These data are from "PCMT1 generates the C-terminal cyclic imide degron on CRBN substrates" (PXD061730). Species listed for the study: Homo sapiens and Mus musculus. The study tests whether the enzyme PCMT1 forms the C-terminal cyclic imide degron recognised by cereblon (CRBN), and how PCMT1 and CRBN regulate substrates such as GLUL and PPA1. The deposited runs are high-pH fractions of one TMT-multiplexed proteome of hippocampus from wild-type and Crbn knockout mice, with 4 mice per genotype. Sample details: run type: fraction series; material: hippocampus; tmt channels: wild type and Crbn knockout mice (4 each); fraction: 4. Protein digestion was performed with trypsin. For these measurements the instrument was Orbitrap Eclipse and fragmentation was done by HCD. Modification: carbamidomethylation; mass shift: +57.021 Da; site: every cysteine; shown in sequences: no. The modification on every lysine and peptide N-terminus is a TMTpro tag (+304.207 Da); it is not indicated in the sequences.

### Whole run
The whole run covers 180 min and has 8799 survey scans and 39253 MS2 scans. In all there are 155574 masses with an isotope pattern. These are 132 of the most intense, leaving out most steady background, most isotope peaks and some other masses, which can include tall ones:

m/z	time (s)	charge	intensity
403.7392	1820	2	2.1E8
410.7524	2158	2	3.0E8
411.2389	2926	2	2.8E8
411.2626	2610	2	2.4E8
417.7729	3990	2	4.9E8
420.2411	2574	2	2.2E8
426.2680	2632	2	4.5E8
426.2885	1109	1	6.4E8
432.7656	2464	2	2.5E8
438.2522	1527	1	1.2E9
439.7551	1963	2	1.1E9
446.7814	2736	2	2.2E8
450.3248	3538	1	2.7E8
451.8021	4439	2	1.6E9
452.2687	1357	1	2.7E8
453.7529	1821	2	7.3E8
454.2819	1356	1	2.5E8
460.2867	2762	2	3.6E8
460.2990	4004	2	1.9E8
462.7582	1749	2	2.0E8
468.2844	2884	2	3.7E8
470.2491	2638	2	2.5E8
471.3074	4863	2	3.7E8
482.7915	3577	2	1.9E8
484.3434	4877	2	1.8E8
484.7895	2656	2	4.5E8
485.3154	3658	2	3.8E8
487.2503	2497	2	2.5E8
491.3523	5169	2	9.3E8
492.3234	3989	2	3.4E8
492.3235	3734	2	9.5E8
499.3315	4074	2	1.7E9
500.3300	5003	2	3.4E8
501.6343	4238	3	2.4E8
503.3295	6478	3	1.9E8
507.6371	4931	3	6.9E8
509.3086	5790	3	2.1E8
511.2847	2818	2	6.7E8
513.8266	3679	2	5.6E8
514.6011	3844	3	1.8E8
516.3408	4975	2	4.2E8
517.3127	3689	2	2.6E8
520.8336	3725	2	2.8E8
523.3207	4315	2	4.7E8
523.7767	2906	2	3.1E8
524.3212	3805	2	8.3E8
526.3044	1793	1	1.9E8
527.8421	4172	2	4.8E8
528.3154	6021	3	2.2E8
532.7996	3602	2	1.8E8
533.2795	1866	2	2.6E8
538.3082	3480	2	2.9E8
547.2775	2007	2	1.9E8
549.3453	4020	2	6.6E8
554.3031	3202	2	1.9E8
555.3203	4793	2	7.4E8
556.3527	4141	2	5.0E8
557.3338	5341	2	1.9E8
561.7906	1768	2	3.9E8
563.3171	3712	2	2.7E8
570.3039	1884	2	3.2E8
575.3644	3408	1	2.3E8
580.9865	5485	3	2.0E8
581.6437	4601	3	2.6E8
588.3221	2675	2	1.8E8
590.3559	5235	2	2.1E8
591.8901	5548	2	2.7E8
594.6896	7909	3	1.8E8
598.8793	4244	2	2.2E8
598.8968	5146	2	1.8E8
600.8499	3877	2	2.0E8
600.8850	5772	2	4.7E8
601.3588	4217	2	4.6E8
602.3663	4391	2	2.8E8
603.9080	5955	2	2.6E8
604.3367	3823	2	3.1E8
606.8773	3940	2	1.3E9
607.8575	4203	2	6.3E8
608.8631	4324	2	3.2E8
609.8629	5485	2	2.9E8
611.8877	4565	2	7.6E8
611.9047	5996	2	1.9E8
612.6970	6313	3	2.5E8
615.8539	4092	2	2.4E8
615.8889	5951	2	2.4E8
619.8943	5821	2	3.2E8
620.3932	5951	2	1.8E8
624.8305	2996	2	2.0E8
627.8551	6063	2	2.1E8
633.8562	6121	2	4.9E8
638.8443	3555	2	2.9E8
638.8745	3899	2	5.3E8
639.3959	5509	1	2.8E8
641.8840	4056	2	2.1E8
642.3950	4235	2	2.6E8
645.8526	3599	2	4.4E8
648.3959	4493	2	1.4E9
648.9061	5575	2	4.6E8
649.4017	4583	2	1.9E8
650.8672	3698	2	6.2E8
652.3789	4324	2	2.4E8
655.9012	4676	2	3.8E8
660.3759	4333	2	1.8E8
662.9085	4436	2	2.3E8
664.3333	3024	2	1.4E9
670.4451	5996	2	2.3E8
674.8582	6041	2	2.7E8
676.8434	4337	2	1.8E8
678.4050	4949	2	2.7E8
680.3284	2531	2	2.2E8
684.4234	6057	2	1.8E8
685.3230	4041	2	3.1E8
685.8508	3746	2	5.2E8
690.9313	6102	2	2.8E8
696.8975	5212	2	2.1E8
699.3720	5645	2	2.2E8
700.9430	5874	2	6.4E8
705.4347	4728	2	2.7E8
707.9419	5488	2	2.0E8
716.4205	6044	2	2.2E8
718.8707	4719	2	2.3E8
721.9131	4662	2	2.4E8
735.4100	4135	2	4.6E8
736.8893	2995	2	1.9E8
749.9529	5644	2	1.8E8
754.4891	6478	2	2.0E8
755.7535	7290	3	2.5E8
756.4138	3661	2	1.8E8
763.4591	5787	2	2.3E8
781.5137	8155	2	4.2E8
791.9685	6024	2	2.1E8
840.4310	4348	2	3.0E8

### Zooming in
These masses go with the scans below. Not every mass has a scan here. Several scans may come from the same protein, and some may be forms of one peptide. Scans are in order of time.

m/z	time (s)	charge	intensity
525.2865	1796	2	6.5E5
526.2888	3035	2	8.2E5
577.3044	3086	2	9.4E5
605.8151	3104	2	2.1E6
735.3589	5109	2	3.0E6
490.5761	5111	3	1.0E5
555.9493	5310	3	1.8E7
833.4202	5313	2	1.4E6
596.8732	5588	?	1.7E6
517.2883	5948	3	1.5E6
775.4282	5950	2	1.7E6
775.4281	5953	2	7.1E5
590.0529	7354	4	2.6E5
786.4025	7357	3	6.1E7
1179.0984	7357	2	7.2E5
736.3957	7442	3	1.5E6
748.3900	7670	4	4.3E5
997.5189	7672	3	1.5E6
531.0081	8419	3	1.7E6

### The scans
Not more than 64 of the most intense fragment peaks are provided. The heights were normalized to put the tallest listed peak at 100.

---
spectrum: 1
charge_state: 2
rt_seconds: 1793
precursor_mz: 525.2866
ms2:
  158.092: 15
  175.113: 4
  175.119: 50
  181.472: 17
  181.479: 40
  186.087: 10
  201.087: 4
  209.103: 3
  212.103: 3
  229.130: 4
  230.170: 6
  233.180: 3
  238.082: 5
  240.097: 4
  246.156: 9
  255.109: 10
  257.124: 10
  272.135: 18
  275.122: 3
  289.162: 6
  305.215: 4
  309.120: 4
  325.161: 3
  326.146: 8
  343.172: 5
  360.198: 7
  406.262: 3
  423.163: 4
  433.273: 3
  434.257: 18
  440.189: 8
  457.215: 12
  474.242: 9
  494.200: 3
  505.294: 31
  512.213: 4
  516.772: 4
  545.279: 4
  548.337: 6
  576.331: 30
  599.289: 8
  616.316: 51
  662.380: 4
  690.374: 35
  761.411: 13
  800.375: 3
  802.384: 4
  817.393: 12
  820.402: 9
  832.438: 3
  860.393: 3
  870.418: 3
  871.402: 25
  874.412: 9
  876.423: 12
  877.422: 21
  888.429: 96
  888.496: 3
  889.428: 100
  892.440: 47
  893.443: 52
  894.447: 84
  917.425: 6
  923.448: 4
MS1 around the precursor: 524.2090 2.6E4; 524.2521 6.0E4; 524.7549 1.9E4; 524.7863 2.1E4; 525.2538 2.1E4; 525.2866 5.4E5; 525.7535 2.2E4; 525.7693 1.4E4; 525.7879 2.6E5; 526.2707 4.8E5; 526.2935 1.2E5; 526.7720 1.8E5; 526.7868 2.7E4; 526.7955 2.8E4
Fragment annotation:
- y1+ +R, 175.119
- y2+ +N, 289.162
- y3+ +A, 360.198
- y4+ +N, 474.242
- y5+ +A, 545.279
- y6+ +A, 616.316
- b1+ +E, 434.257
- b2+ +A, 505.294
- b3+ +A, 576.331
- b4+ +N, 690.374
- b5+ +A, 761.411
- y1-NH3+, 158.092
- y2-NH3+, 272.135
- y3-NH3+, 343.172
- y4-NH3+, 457.215
- y6-NH3+, 599.289
- a1+, 406.262
- a3+, 548.337
- a4+, 662.380
- prec-NH3++, 516.772
- AAN internal, 257.124
- tag ion, 305.215
What it could be:
* EAANANR: confident

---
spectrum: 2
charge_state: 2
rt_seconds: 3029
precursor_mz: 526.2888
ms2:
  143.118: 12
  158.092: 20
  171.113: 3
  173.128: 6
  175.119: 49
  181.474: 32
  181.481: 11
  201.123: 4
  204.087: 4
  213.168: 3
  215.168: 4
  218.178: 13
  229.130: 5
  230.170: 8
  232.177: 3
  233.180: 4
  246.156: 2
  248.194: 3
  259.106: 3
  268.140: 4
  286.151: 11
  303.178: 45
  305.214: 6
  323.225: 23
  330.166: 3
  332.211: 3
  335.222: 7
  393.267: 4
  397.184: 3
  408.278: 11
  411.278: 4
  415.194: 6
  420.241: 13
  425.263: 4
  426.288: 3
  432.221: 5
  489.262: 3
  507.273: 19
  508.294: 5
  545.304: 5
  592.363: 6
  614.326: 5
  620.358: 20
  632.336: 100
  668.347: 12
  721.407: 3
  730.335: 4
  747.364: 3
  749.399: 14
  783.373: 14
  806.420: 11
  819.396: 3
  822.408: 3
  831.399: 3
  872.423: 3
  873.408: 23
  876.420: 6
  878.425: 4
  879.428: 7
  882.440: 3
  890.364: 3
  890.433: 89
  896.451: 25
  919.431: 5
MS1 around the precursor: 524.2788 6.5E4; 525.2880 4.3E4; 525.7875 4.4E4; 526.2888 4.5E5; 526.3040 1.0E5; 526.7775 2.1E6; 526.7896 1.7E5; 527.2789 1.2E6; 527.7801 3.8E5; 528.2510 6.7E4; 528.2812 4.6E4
Fragment annotation:
- y1+ +R, 175.119
- y2+ +A, 246.156
- y3+ +G, 303.178
- y4+ +E, 432.221
- y5+ +L, 545.304
- y6+ +S, 632.336
- b1+ +D, 420.241
- b2+ +S, 507.273
- b3+ +L, 620.358
- b4+ +E, 749.399
- b5+ +G, 806.420
- y1-NH3+, 158.092
- y2-NH3+, 229.130
- y3-NH3+, 286.151
- y4-NH3+, 415.194
- y6-H2O+, 614.326
- b2-H2O+, 489.262
- a3+, 592.363
- a4+, 721.407
- SL-CO internal, 173.128
- SL internal, 201.123
- SLE internal, 330.166
- tag ion, 305.214
What it could be:
* DSLEGAR: confident

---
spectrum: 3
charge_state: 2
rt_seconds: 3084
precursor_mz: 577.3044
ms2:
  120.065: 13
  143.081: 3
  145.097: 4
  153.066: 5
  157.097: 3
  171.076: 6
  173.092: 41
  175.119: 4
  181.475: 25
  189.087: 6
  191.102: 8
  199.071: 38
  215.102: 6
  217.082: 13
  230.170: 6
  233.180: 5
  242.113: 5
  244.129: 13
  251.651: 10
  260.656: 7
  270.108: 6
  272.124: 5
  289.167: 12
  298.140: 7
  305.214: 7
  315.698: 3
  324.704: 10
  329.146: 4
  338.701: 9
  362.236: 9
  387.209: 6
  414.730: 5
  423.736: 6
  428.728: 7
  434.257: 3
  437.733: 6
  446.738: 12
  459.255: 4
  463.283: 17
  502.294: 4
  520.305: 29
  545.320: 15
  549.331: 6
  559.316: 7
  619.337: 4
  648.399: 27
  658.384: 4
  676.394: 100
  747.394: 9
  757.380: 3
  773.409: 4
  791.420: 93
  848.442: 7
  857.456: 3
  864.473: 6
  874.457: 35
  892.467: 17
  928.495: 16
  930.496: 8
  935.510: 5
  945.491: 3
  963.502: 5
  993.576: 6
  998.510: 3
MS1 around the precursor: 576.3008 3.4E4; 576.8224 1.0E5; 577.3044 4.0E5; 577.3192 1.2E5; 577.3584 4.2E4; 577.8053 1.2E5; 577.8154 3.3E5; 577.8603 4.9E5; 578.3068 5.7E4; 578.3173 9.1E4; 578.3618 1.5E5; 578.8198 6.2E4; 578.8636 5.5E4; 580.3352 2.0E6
Fragment annotation:
- y1+ +T, 120.065
- y2+ +A, 191.102
- b1+ +G, 362.236
- b2+ +T, 463.283
- b3+ +G, 520.305
- b5+ +GV, 676.394
- b6+ +D, 791.420
- b7+ +T, 892.467
- b8+ +A, 963.502
- y2-H2O+, 173.092
- y3-H2O+, 244.129
- b3-H2O+, 502.294
- b4-H2O+, 559.316
- b5-H2O+, 658.384
- b6-H2O+, 773.409
- b7-H2O+, 874.457
- b8-H2O+, 945.491
- a5+, 648.399
- a7+, 864.473
- a8+, 935.510
- AA internal, 143.081
- GV internal, 157.097
- DT-CO internal, 189.087
- DT-H2O internal, 199.071
- VD internal, 215.102
- DT internal, 217.082
- GVD internal, 272.124
- GGVD internal, 329.146
- tag ion, 305.214
What it could be:
* GTGGVDTAAT: confident

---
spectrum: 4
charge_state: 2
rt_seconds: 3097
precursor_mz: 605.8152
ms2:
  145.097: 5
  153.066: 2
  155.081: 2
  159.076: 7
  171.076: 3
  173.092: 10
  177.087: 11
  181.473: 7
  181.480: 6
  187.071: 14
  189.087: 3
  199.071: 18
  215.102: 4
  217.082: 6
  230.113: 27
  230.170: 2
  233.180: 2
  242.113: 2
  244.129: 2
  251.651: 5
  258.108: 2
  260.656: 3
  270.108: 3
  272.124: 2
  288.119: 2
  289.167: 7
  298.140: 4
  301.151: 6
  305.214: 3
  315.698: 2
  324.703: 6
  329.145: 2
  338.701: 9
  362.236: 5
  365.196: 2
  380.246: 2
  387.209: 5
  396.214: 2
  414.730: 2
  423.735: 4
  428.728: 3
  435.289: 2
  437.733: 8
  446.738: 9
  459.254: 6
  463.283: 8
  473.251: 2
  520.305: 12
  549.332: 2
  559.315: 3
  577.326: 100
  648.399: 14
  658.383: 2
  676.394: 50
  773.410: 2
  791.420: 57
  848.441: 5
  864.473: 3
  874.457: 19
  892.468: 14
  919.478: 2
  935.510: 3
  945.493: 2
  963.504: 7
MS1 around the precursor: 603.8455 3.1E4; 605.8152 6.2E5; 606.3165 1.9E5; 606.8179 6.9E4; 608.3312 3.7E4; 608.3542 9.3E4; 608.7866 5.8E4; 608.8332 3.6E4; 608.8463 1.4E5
Compared with scan 3, the neutral mass is about 57.02 Da heavier. Recurring here: that scan's b1+, b2+, b3+, b5+, b6+, b7+ and b8+. Shifted by that mass: scan 3's y1+ to 177.087 (y2+ here).
Fragment annotation:
- y2+ +TG, 177.087
- b1+ +G, 362.236
- b2+ +T, 463.283
- b3+ +G, 520.305
- b4+ +G, 577.326
- b5+ +V, 676.394
- b6+ +D, 791.420
- b7+ +T, 892.468
- b8+ +A, 963.504
- y2-H2O+, 159.076
- y3-H2O+, 230.113
- y4-H2O+, 301.151
- b4-H2O+, 559.315
- b5-H2O+, 658.383
- b6-H2O+, 773.410
- b7-H2O+, 874.457
- b8-H2O+, 945.493
- a2+, 435.289
- a4+, 549.332
- a5+, 648.399
- a7+, 864.473
- a8+, 935.510
- TA-CO internal, 145.097
- TA-H2O internal, 155.081
- TA internal, 173.092
- DT-CO internal, 189.087
- DT-H2O internal, 199.071
- VD internal, 215.102
- DT internal, 217.082
- TAA internal, 244.129
- DTA-H2O internal, 270.108
- GVD internal, 272.124
- DTA internal, 288.119
- GGVD internal, 329.145
- tag ion, 305.214
What it could be:
* GTGGVDTAATG: confident

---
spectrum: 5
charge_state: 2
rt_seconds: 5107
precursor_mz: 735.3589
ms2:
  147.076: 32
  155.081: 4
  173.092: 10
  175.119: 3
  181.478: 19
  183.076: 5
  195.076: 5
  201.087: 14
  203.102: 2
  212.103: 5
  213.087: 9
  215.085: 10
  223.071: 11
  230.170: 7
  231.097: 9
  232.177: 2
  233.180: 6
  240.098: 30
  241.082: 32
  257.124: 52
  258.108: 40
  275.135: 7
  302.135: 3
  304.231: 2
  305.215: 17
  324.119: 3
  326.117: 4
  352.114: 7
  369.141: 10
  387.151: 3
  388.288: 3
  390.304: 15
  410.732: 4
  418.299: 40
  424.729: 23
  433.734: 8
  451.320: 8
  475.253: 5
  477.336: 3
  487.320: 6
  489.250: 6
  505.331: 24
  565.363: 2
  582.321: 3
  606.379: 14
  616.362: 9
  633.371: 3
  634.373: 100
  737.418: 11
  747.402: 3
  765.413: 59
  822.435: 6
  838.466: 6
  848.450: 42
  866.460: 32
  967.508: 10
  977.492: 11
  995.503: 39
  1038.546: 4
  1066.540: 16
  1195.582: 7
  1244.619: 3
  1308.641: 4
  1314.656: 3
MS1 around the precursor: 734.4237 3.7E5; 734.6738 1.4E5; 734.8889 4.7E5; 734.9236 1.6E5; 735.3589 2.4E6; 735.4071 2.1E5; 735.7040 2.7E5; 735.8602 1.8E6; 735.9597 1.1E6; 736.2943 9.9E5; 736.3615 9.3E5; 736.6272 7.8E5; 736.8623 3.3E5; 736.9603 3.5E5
Fragment annotation:
- y1+ +Q, 147.076
- y2+ +Q, 275.135
- b1+ +L, 418.299
- b2+ +S, 505.331
- b3+ +E, 634.373
- b4+ +M, 765.413
- b5+ +T, 866.460
- b6+ +E, 995.503
- b7+ +A, 1066.540
- b8+ +E, 1195.582
- y2-H2O+, 257.124
- y2-NH3+, 258.108
- y3-NH3+, 387.151
- b2-H2O+, 487.320
- b3-H2O+, 616.362
- b4-H2O+, 747.402
- b5-H2O+, 848.450
- b6-H2O+, 977.492
- a1+, 390.304
- a2+, 477.336
- a3+, 606.379
- a4+, 737.418
- a5+, 838.466
- a6+, 967.508
- a7+, 1038.546
- EA-CO internal, 173.092
- EA-H2O internal, 183.076
- EA internal, 201.087
- TE-CO internal, 203.102
- TE-H2O internal, 213.087
- TE internal, 231.097
- TEA internal, 302.135
- tag ion, 305.215
What it could be:
* LSEMTEAEQQ: confident

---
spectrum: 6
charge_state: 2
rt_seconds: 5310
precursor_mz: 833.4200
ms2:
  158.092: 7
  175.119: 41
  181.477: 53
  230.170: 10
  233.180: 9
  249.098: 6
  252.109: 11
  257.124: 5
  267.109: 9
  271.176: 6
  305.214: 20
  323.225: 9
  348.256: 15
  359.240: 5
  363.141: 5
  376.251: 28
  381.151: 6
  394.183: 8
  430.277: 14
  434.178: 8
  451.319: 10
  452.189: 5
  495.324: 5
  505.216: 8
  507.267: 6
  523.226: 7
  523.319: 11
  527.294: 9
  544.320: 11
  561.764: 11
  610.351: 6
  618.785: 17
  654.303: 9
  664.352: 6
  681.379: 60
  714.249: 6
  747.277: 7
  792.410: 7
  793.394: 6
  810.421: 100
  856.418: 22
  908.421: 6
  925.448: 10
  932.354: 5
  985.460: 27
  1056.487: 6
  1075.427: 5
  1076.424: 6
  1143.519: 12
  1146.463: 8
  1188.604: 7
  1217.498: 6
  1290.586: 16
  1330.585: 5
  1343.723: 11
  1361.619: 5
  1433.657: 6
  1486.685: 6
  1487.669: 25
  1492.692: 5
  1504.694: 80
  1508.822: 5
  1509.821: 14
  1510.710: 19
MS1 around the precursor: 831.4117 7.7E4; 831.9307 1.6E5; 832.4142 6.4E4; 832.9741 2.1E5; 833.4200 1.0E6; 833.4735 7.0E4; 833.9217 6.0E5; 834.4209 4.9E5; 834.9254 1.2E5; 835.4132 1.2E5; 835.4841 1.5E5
Fragment annotation:
- y1+ +R, 175.119
- y3+ +AL, 359.240
- y4+ +A, 430.277
- y5+ +N, 544.320
- y6+ +H, 681.379
- y7+ +E, 810.421
- y8+ +D, 925.448
- y9+ +M, 1056.487
- y10+ +S, 1143.519
- y11+ +F, 1290.586
- b1+ +A, 376.251
- b2+ +F, 523.319
- b3+ +S, 610.351
- b5+ +MD, 856.418
- b6+ +E, 985.460
- b7++ +H, 561.764
- b8++ +N, 618.785
- b9++ +A, 654.303
- y1-NH3+, 158.092
- y2-NH3+, 271.176
- y5-NH3+, 527.294
- y6-NH3+, 664.352
- y7-H2O+, 792.410
- y7-NH3+, 793.394
- y8-NH3+, 908.421
- b10-NH3+, 1361.619
- a1+, 348.256
- a2+, 495.324
- EH-H2O internal, 249.098
- HN internal, 252.109
- NAA internal, 257.124
- EH internal, 267.109
- EHN-H2O internal, 363.141
- EHN internal, 381.151
- HNAA internal, 394.183
- EHNA internal, 452.189
- tag ion, 305.214
What it could be:
* AFSMDEHNAALR: confident

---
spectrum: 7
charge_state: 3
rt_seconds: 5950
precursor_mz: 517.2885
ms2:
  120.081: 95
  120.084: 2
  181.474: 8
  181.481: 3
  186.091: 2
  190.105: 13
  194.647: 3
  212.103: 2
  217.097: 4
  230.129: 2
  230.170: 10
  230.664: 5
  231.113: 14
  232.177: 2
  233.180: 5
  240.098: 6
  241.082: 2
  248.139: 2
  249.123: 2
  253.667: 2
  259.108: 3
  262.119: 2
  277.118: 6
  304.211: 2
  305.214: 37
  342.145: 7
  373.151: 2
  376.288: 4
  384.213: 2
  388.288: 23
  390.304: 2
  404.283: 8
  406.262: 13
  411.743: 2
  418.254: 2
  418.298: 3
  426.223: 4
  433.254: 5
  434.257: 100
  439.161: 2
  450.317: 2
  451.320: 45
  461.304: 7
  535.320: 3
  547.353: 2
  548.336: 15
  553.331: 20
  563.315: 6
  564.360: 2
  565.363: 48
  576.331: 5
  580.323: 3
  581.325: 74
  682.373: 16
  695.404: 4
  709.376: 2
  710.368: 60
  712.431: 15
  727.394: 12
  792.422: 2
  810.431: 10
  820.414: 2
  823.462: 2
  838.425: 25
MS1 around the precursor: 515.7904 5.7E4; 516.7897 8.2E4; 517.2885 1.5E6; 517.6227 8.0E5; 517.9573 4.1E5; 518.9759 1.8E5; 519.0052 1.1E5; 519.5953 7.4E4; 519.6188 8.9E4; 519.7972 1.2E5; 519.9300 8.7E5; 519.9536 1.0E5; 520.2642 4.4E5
Fragment annotation:
- y1+ +K, 451.320
- y2+ +N, 565.363
- y3+ +F, 712.431
- b1+ +E, 434.257
- b2+ +F, 581.325
- b3+ +E, 710.368
- b4+ +Q, 838.425
- y2-H2O+, 547.353
- y2-NH3+, 548.336
- y3-NH3+, 695.404
- y4-NH3+, 823.462
- b2-H2O+, 563.315
- b4-H2O+, 820.414
- a1+, 406.262
- a2+, 553.331
- a3+, 682.373
- a4+, 810.431
- FE-CO internal, 249.123
- FE-H2O internal, 259.108
- FN internal, 262.119
- FE internal, 277.118
- immonium F, 120.081
- tag ion, 305.214
What it could be:
* EFEQFNK: confident

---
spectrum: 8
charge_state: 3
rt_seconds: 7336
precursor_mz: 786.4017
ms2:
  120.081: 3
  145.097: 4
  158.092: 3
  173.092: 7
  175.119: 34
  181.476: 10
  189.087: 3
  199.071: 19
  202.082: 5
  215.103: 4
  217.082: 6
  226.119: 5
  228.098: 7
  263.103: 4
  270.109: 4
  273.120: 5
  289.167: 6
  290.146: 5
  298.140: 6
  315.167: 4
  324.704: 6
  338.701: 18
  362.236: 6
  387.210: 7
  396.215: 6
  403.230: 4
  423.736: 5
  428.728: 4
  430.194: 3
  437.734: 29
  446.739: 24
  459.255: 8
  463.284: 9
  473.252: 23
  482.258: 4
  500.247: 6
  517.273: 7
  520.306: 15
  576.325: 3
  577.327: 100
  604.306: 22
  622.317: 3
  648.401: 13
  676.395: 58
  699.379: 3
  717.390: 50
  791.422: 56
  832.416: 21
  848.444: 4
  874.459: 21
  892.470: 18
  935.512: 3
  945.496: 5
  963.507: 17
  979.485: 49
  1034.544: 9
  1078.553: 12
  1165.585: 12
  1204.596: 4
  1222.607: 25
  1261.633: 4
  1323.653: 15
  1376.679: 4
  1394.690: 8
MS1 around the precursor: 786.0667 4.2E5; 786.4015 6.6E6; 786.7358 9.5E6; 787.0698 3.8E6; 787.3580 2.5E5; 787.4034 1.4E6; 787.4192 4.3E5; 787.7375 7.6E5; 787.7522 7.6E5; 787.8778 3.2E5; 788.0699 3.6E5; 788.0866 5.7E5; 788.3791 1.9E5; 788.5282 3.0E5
Relative to scan 4, the neutral mass is about 1146.57 Da heavier. Shared peaks include that scan's b1+, b2+, b3+, b4+, b5+, b6+, b7+ and b8+. Shifted by that mass: that scan's y2+ to 1323.653 (y12+ here).
Fragment annotation:
- y1+ +R, 175.119
- y2+ +D, 290.146
- y3+ +L, 403.230
- y4+ +N, 517.273
- y5+ +S, 604.306
- y6+ +I, 717.390
- y7+ +D, 832.416
- y8+ +F, 979.485
- y9+ +V, 1078.553
- y10+ +S, 1165.585
- y11+ +G, 1222.607
- y12+ +T, 1323.653
- y13+ +A, 1394.690
- b1+ +G, 362.236
- b2+ +T, 463.284
- b3+ +G, 520.306
- b4+ +G, 577.327
- b5+ +V, 676.395
- b6+ +D, 791.422
- b7+ +T, 892.470
- b8+ +A, 963.507
- b9+ +A, 1034.544
- y1-NH3+, 158.092
- y2-NH3+, 273.120
- y4-NH3+, 500.247
- y6-H2O+, 699.379
- y11-H2O+, 1204.596
- y13-H2O+, 1376.679
- b7-H2O+, 874.459
- b8-H2O+, 945.496
- b12-H2O+, 1261.633
- a5+, 648.401
- a8+, 935.512
- TA-CO internal, 145.097
- TA internal, 173.092
- DT-CO internal, 189.087
- DT-H2O internal, 199.071
- SN internal, 202.082
- VD internal, 215.103
- DT internal, 217.082
- FD internal, 263.103
- ISN internal, 315.167
- DISN internal, 430.194
- immonium F, 120.081
What it could be:
* GTGGVDTAATGSVFDISNLDR: confident

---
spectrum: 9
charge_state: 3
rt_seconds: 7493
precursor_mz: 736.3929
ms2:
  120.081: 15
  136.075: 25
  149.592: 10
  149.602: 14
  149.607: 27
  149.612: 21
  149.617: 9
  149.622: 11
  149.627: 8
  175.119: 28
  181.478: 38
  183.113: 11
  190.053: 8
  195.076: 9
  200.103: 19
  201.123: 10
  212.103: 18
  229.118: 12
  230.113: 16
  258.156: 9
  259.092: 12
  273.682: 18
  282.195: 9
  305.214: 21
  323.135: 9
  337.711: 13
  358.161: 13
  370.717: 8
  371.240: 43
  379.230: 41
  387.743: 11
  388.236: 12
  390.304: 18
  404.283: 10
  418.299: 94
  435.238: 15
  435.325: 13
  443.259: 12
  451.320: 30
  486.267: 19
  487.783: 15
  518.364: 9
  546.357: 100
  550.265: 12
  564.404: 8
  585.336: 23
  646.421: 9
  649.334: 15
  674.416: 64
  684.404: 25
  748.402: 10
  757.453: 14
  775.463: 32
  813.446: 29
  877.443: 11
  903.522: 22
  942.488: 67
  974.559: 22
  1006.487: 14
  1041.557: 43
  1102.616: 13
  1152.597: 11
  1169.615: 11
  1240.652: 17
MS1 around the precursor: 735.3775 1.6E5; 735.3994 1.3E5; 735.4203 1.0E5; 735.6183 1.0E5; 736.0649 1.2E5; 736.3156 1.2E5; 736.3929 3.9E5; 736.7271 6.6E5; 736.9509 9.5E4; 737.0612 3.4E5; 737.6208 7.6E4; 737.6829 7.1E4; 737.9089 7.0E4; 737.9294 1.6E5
Fragment annotation:
- y1+ +R, 175.119
- y3+ +IM(+15.99), 435.238
- y4+ +D, 550.265
- y5+ +V, 649.334
- y6+ +V, 748.402
- y7+ +E, 877.443
- y8+ +E, 1006.487
- b1+ +L, 418.299
- b2+ +Q, 546.357
- b3+ +Q, 674.416
- b4+ +T, 775.463
- b5+ +Q, 903.522
- b6+ +A, 974.559
- b7+ +Q, 1102.616
- y2-CH4SO+, 258.156
- y3-CH4SO+, 371.240
- y4-CH4SO+, 486.267
- y5-CH4SO+, 585.336
- y6-CH4SO+, 684.404
- y7-CH4SO+, 813.446
- y8-CH4SO+, 942.488
- y9-CH4SO+, 1041.557
- y10-CH4SO+, 1169.615
- y11-CH4SO+, 1240.652
- b4-H2O+, 757.453
- a1+, 390.304
- a2+, 518.364
- a3+, 646.421
- VEE internal, 358.161
- tag ion, 305.214
What it could be:
* LQQTQAQVEEVVDIM(+15.99)R: confident

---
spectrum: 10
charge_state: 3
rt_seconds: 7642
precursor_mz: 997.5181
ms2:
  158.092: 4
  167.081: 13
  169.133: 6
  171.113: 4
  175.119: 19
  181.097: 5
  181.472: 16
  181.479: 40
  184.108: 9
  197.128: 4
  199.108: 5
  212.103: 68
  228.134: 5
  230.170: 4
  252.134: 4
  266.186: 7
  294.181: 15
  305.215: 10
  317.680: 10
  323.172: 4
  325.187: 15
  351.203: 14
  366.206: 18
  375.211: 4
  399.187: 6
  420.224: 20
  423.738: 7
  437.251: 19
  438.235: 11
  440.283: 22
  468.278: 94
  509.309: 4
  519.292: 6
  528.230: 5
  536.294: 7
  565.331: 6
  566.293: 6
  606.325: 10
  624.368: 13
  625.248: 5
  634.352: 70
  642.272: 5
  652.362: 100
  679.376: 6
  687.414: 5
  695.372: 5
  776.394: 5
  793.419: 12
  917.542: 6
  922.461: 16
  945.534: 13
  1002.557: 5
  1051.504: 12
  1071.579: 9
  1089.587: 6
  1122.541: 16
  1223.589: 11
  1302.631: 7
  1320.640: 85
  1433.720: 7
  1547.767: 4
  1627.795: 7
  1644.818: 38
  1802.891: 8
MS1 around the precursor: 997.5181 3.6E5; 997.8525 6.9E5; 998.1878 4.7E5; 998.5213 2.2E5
Fragment annotation:
- y1+ +R, 175.119
- y3+ +YV, 437.251
- y4+ +E, 566.293
- y5+ +L, 679.376
- y6+ +N, 793.419
- y7+ +E, 922.461
- y8+ +E, 1051.504
- y9+ +A, 1122.541
- y10+ +T, 1223.589
- y11+ +P, 1320.640
- y12+ +L, 1433.720
- y13+ +N, 1547.767
- y14+ +P, 1644.818
- y16+ +SA, 1802.891
- b1+ +Y, 468.278
- b2+ +P, 565.331
- b3+ +S, 652.362
- b6+ +PPV, 945.534
- b7+ +G, 1002.557
- b8+ +S, 1089.587
- y1-NH3+, 158.092
- y3-NH3+, 420.224
- y6-NH3+, 776.394
- y11-H2O+, 1302.631
- y14-NH3+, 1627.795
- b3-H2O+, 634.352
- b8-H2O+, 1071.579
- a1+, 440.283
- a3+, 624.368
- a6+, 917.542
- PV-CO internal, 169.133
- PT-CO internal, 171.113
- PT-H2O internal, 181.097
- PN-CO internal, 184.108
- PV internal, 197.128
- PT internal, 199.108
- PN internal, 212.103
- NL internal, 228.134
- PPV internal, 294.181
- PNL internal, 325.187
- PPVG internal, 351.203
- PTAE internal, 399.187
- PPVGS internal, 438.235
- PTAEE internal, 528.230
- PTAEEN internal, 642.272
- tag ion, 305.215
What it could be:
* YPSPPVGSVSAPNLPTAEENLEYVR: confident

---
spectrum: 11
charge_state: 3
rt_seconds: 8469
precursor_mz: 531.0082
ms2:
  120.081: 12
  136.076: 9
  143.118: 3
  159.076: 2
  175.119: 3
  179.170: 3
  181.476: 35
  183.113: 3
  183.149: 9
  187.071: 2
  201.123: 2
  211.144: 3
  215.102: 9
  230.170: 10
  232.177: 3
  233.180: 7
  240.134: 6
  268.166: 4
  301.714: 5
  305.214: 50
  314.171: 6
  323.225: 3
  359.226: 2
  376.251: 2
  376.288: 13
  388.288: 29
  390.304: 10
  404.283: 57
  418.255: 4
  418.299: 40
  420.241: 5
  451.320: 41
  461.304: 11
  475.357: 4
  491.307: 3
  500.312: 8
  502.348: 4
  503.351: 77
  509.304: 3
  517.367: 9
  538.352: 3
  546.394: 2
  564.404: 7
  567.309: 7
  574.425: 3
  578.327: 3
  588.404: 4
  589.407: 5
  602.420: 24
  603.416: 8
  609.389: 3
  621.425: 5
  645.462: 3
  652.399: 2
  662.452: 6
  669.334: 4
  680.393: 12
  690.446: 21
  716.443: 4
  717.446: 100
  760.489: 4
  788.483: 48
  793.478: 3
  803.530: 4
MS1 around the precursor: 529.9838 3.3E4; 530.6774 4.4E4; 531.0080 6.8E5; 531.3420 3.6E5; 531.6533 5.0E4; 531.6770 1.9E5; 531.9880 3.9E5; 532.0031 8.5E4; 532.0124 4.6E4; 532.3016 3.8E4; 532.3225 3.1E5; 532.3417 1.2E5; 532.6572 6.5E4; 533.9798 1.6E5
Fragment annotation:
- y1+ +K, 451.320
- y2+ +L, 564.404
- y3+ +G, 621.425
- y4+ +S(-18.01), 690.446
- y5+ +L, 803.530
- b1+ +V, 404.283
- b2+ +V, 503.351
- b3+ +V, 602.420
- b4+ +D, 717.446
- b5+ +A, 788.483
- y2-H2O+, 546.394
- y3-H2O+, 603.416
- a1+, 376.288
- a2+, 475.357
- a3+, 574.425
- a5+, 760.489
- DA-CO internal, 159.076
- LS(-18.01) internal, 183.113
- DA internal, 187.071
- VD internal, 215.102
- LS(-18.01)G internal, 240.134
- VVD internal, 314.171
- tag ion, 305.214
What it could be:
* VVVDALS(-18.01)GLK: fairly confident

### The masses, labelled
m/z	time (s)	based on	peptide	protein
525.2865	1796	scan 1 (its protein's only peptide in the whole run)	EAANANR	Gprasp3 (rests on one peptide)
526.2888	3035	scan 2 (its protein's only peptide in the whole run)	DSLEGAR	Dolk (rests on one peptide)
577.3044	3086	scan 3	GTGGVDTAAT	Ckmt1 (or a close relative)
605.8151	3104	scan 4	GTGGVDTAATG	Ckmt1 (or a close relative)
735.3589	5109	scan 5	LSEMTEAEQQ	Ckmt1 (or a close relative)
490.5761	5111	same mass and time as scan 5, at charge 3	LSEMTEAEQQ	Ckmt1 (or a close relative)
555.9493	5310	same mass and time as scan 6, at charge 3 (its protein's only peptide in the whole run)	AFSMDEHNAALR	Gprc5b (rests on one peptide)
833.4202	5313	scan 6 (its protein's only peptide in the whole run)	AFSMDEHNAALR	Gprc5b (rests on one peptide)
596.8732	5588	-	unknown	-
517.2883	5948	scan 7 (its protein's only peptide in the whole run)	EFEQFNK	Vps50 (rests on one peptide)
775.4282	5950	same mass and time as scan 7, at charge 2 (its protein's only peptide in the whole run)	EFEQFNK	Vps50 (rests on one peptide)
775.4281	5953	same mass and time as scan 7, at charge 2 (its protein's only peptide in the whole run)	EFEQFNK	Vps50 (rests on one peptide)
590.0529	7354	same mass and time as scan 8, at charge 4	GTGGVDTAATGSVFDISNLDR	Ckmt1
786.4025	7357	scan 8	GTGGVDTAATGSVFDISNLDR	Ckmt1
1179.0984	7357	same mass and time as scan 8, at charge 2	GTGGVDTAATGSVFDISNLDR	Ckmt1
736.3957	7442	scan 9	LQQTQAQVEEVVDIM(+15.99)R	Vamp1
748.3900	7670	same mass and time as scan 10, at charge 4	YPSPPVGSVSAPNLPTAEENLEYVR	Crkl
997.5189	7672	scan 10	YPSPPVGSVSAPNLPTAEENLEYVR	Crkl
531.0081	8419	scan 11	VVVDALS(-18.01)GLK	Ckmt1 (or a close relative)

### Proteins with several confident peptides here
- Scans 3, 4, 5, 8 and 11: 5 peptides of Creatine kinase U-type, mitochondrial (Ckmt1, P30275). These scans cover residues 191-200, 210-219 and 355-375 of its 418 residues. 4 of the peptides could also come from a close relative.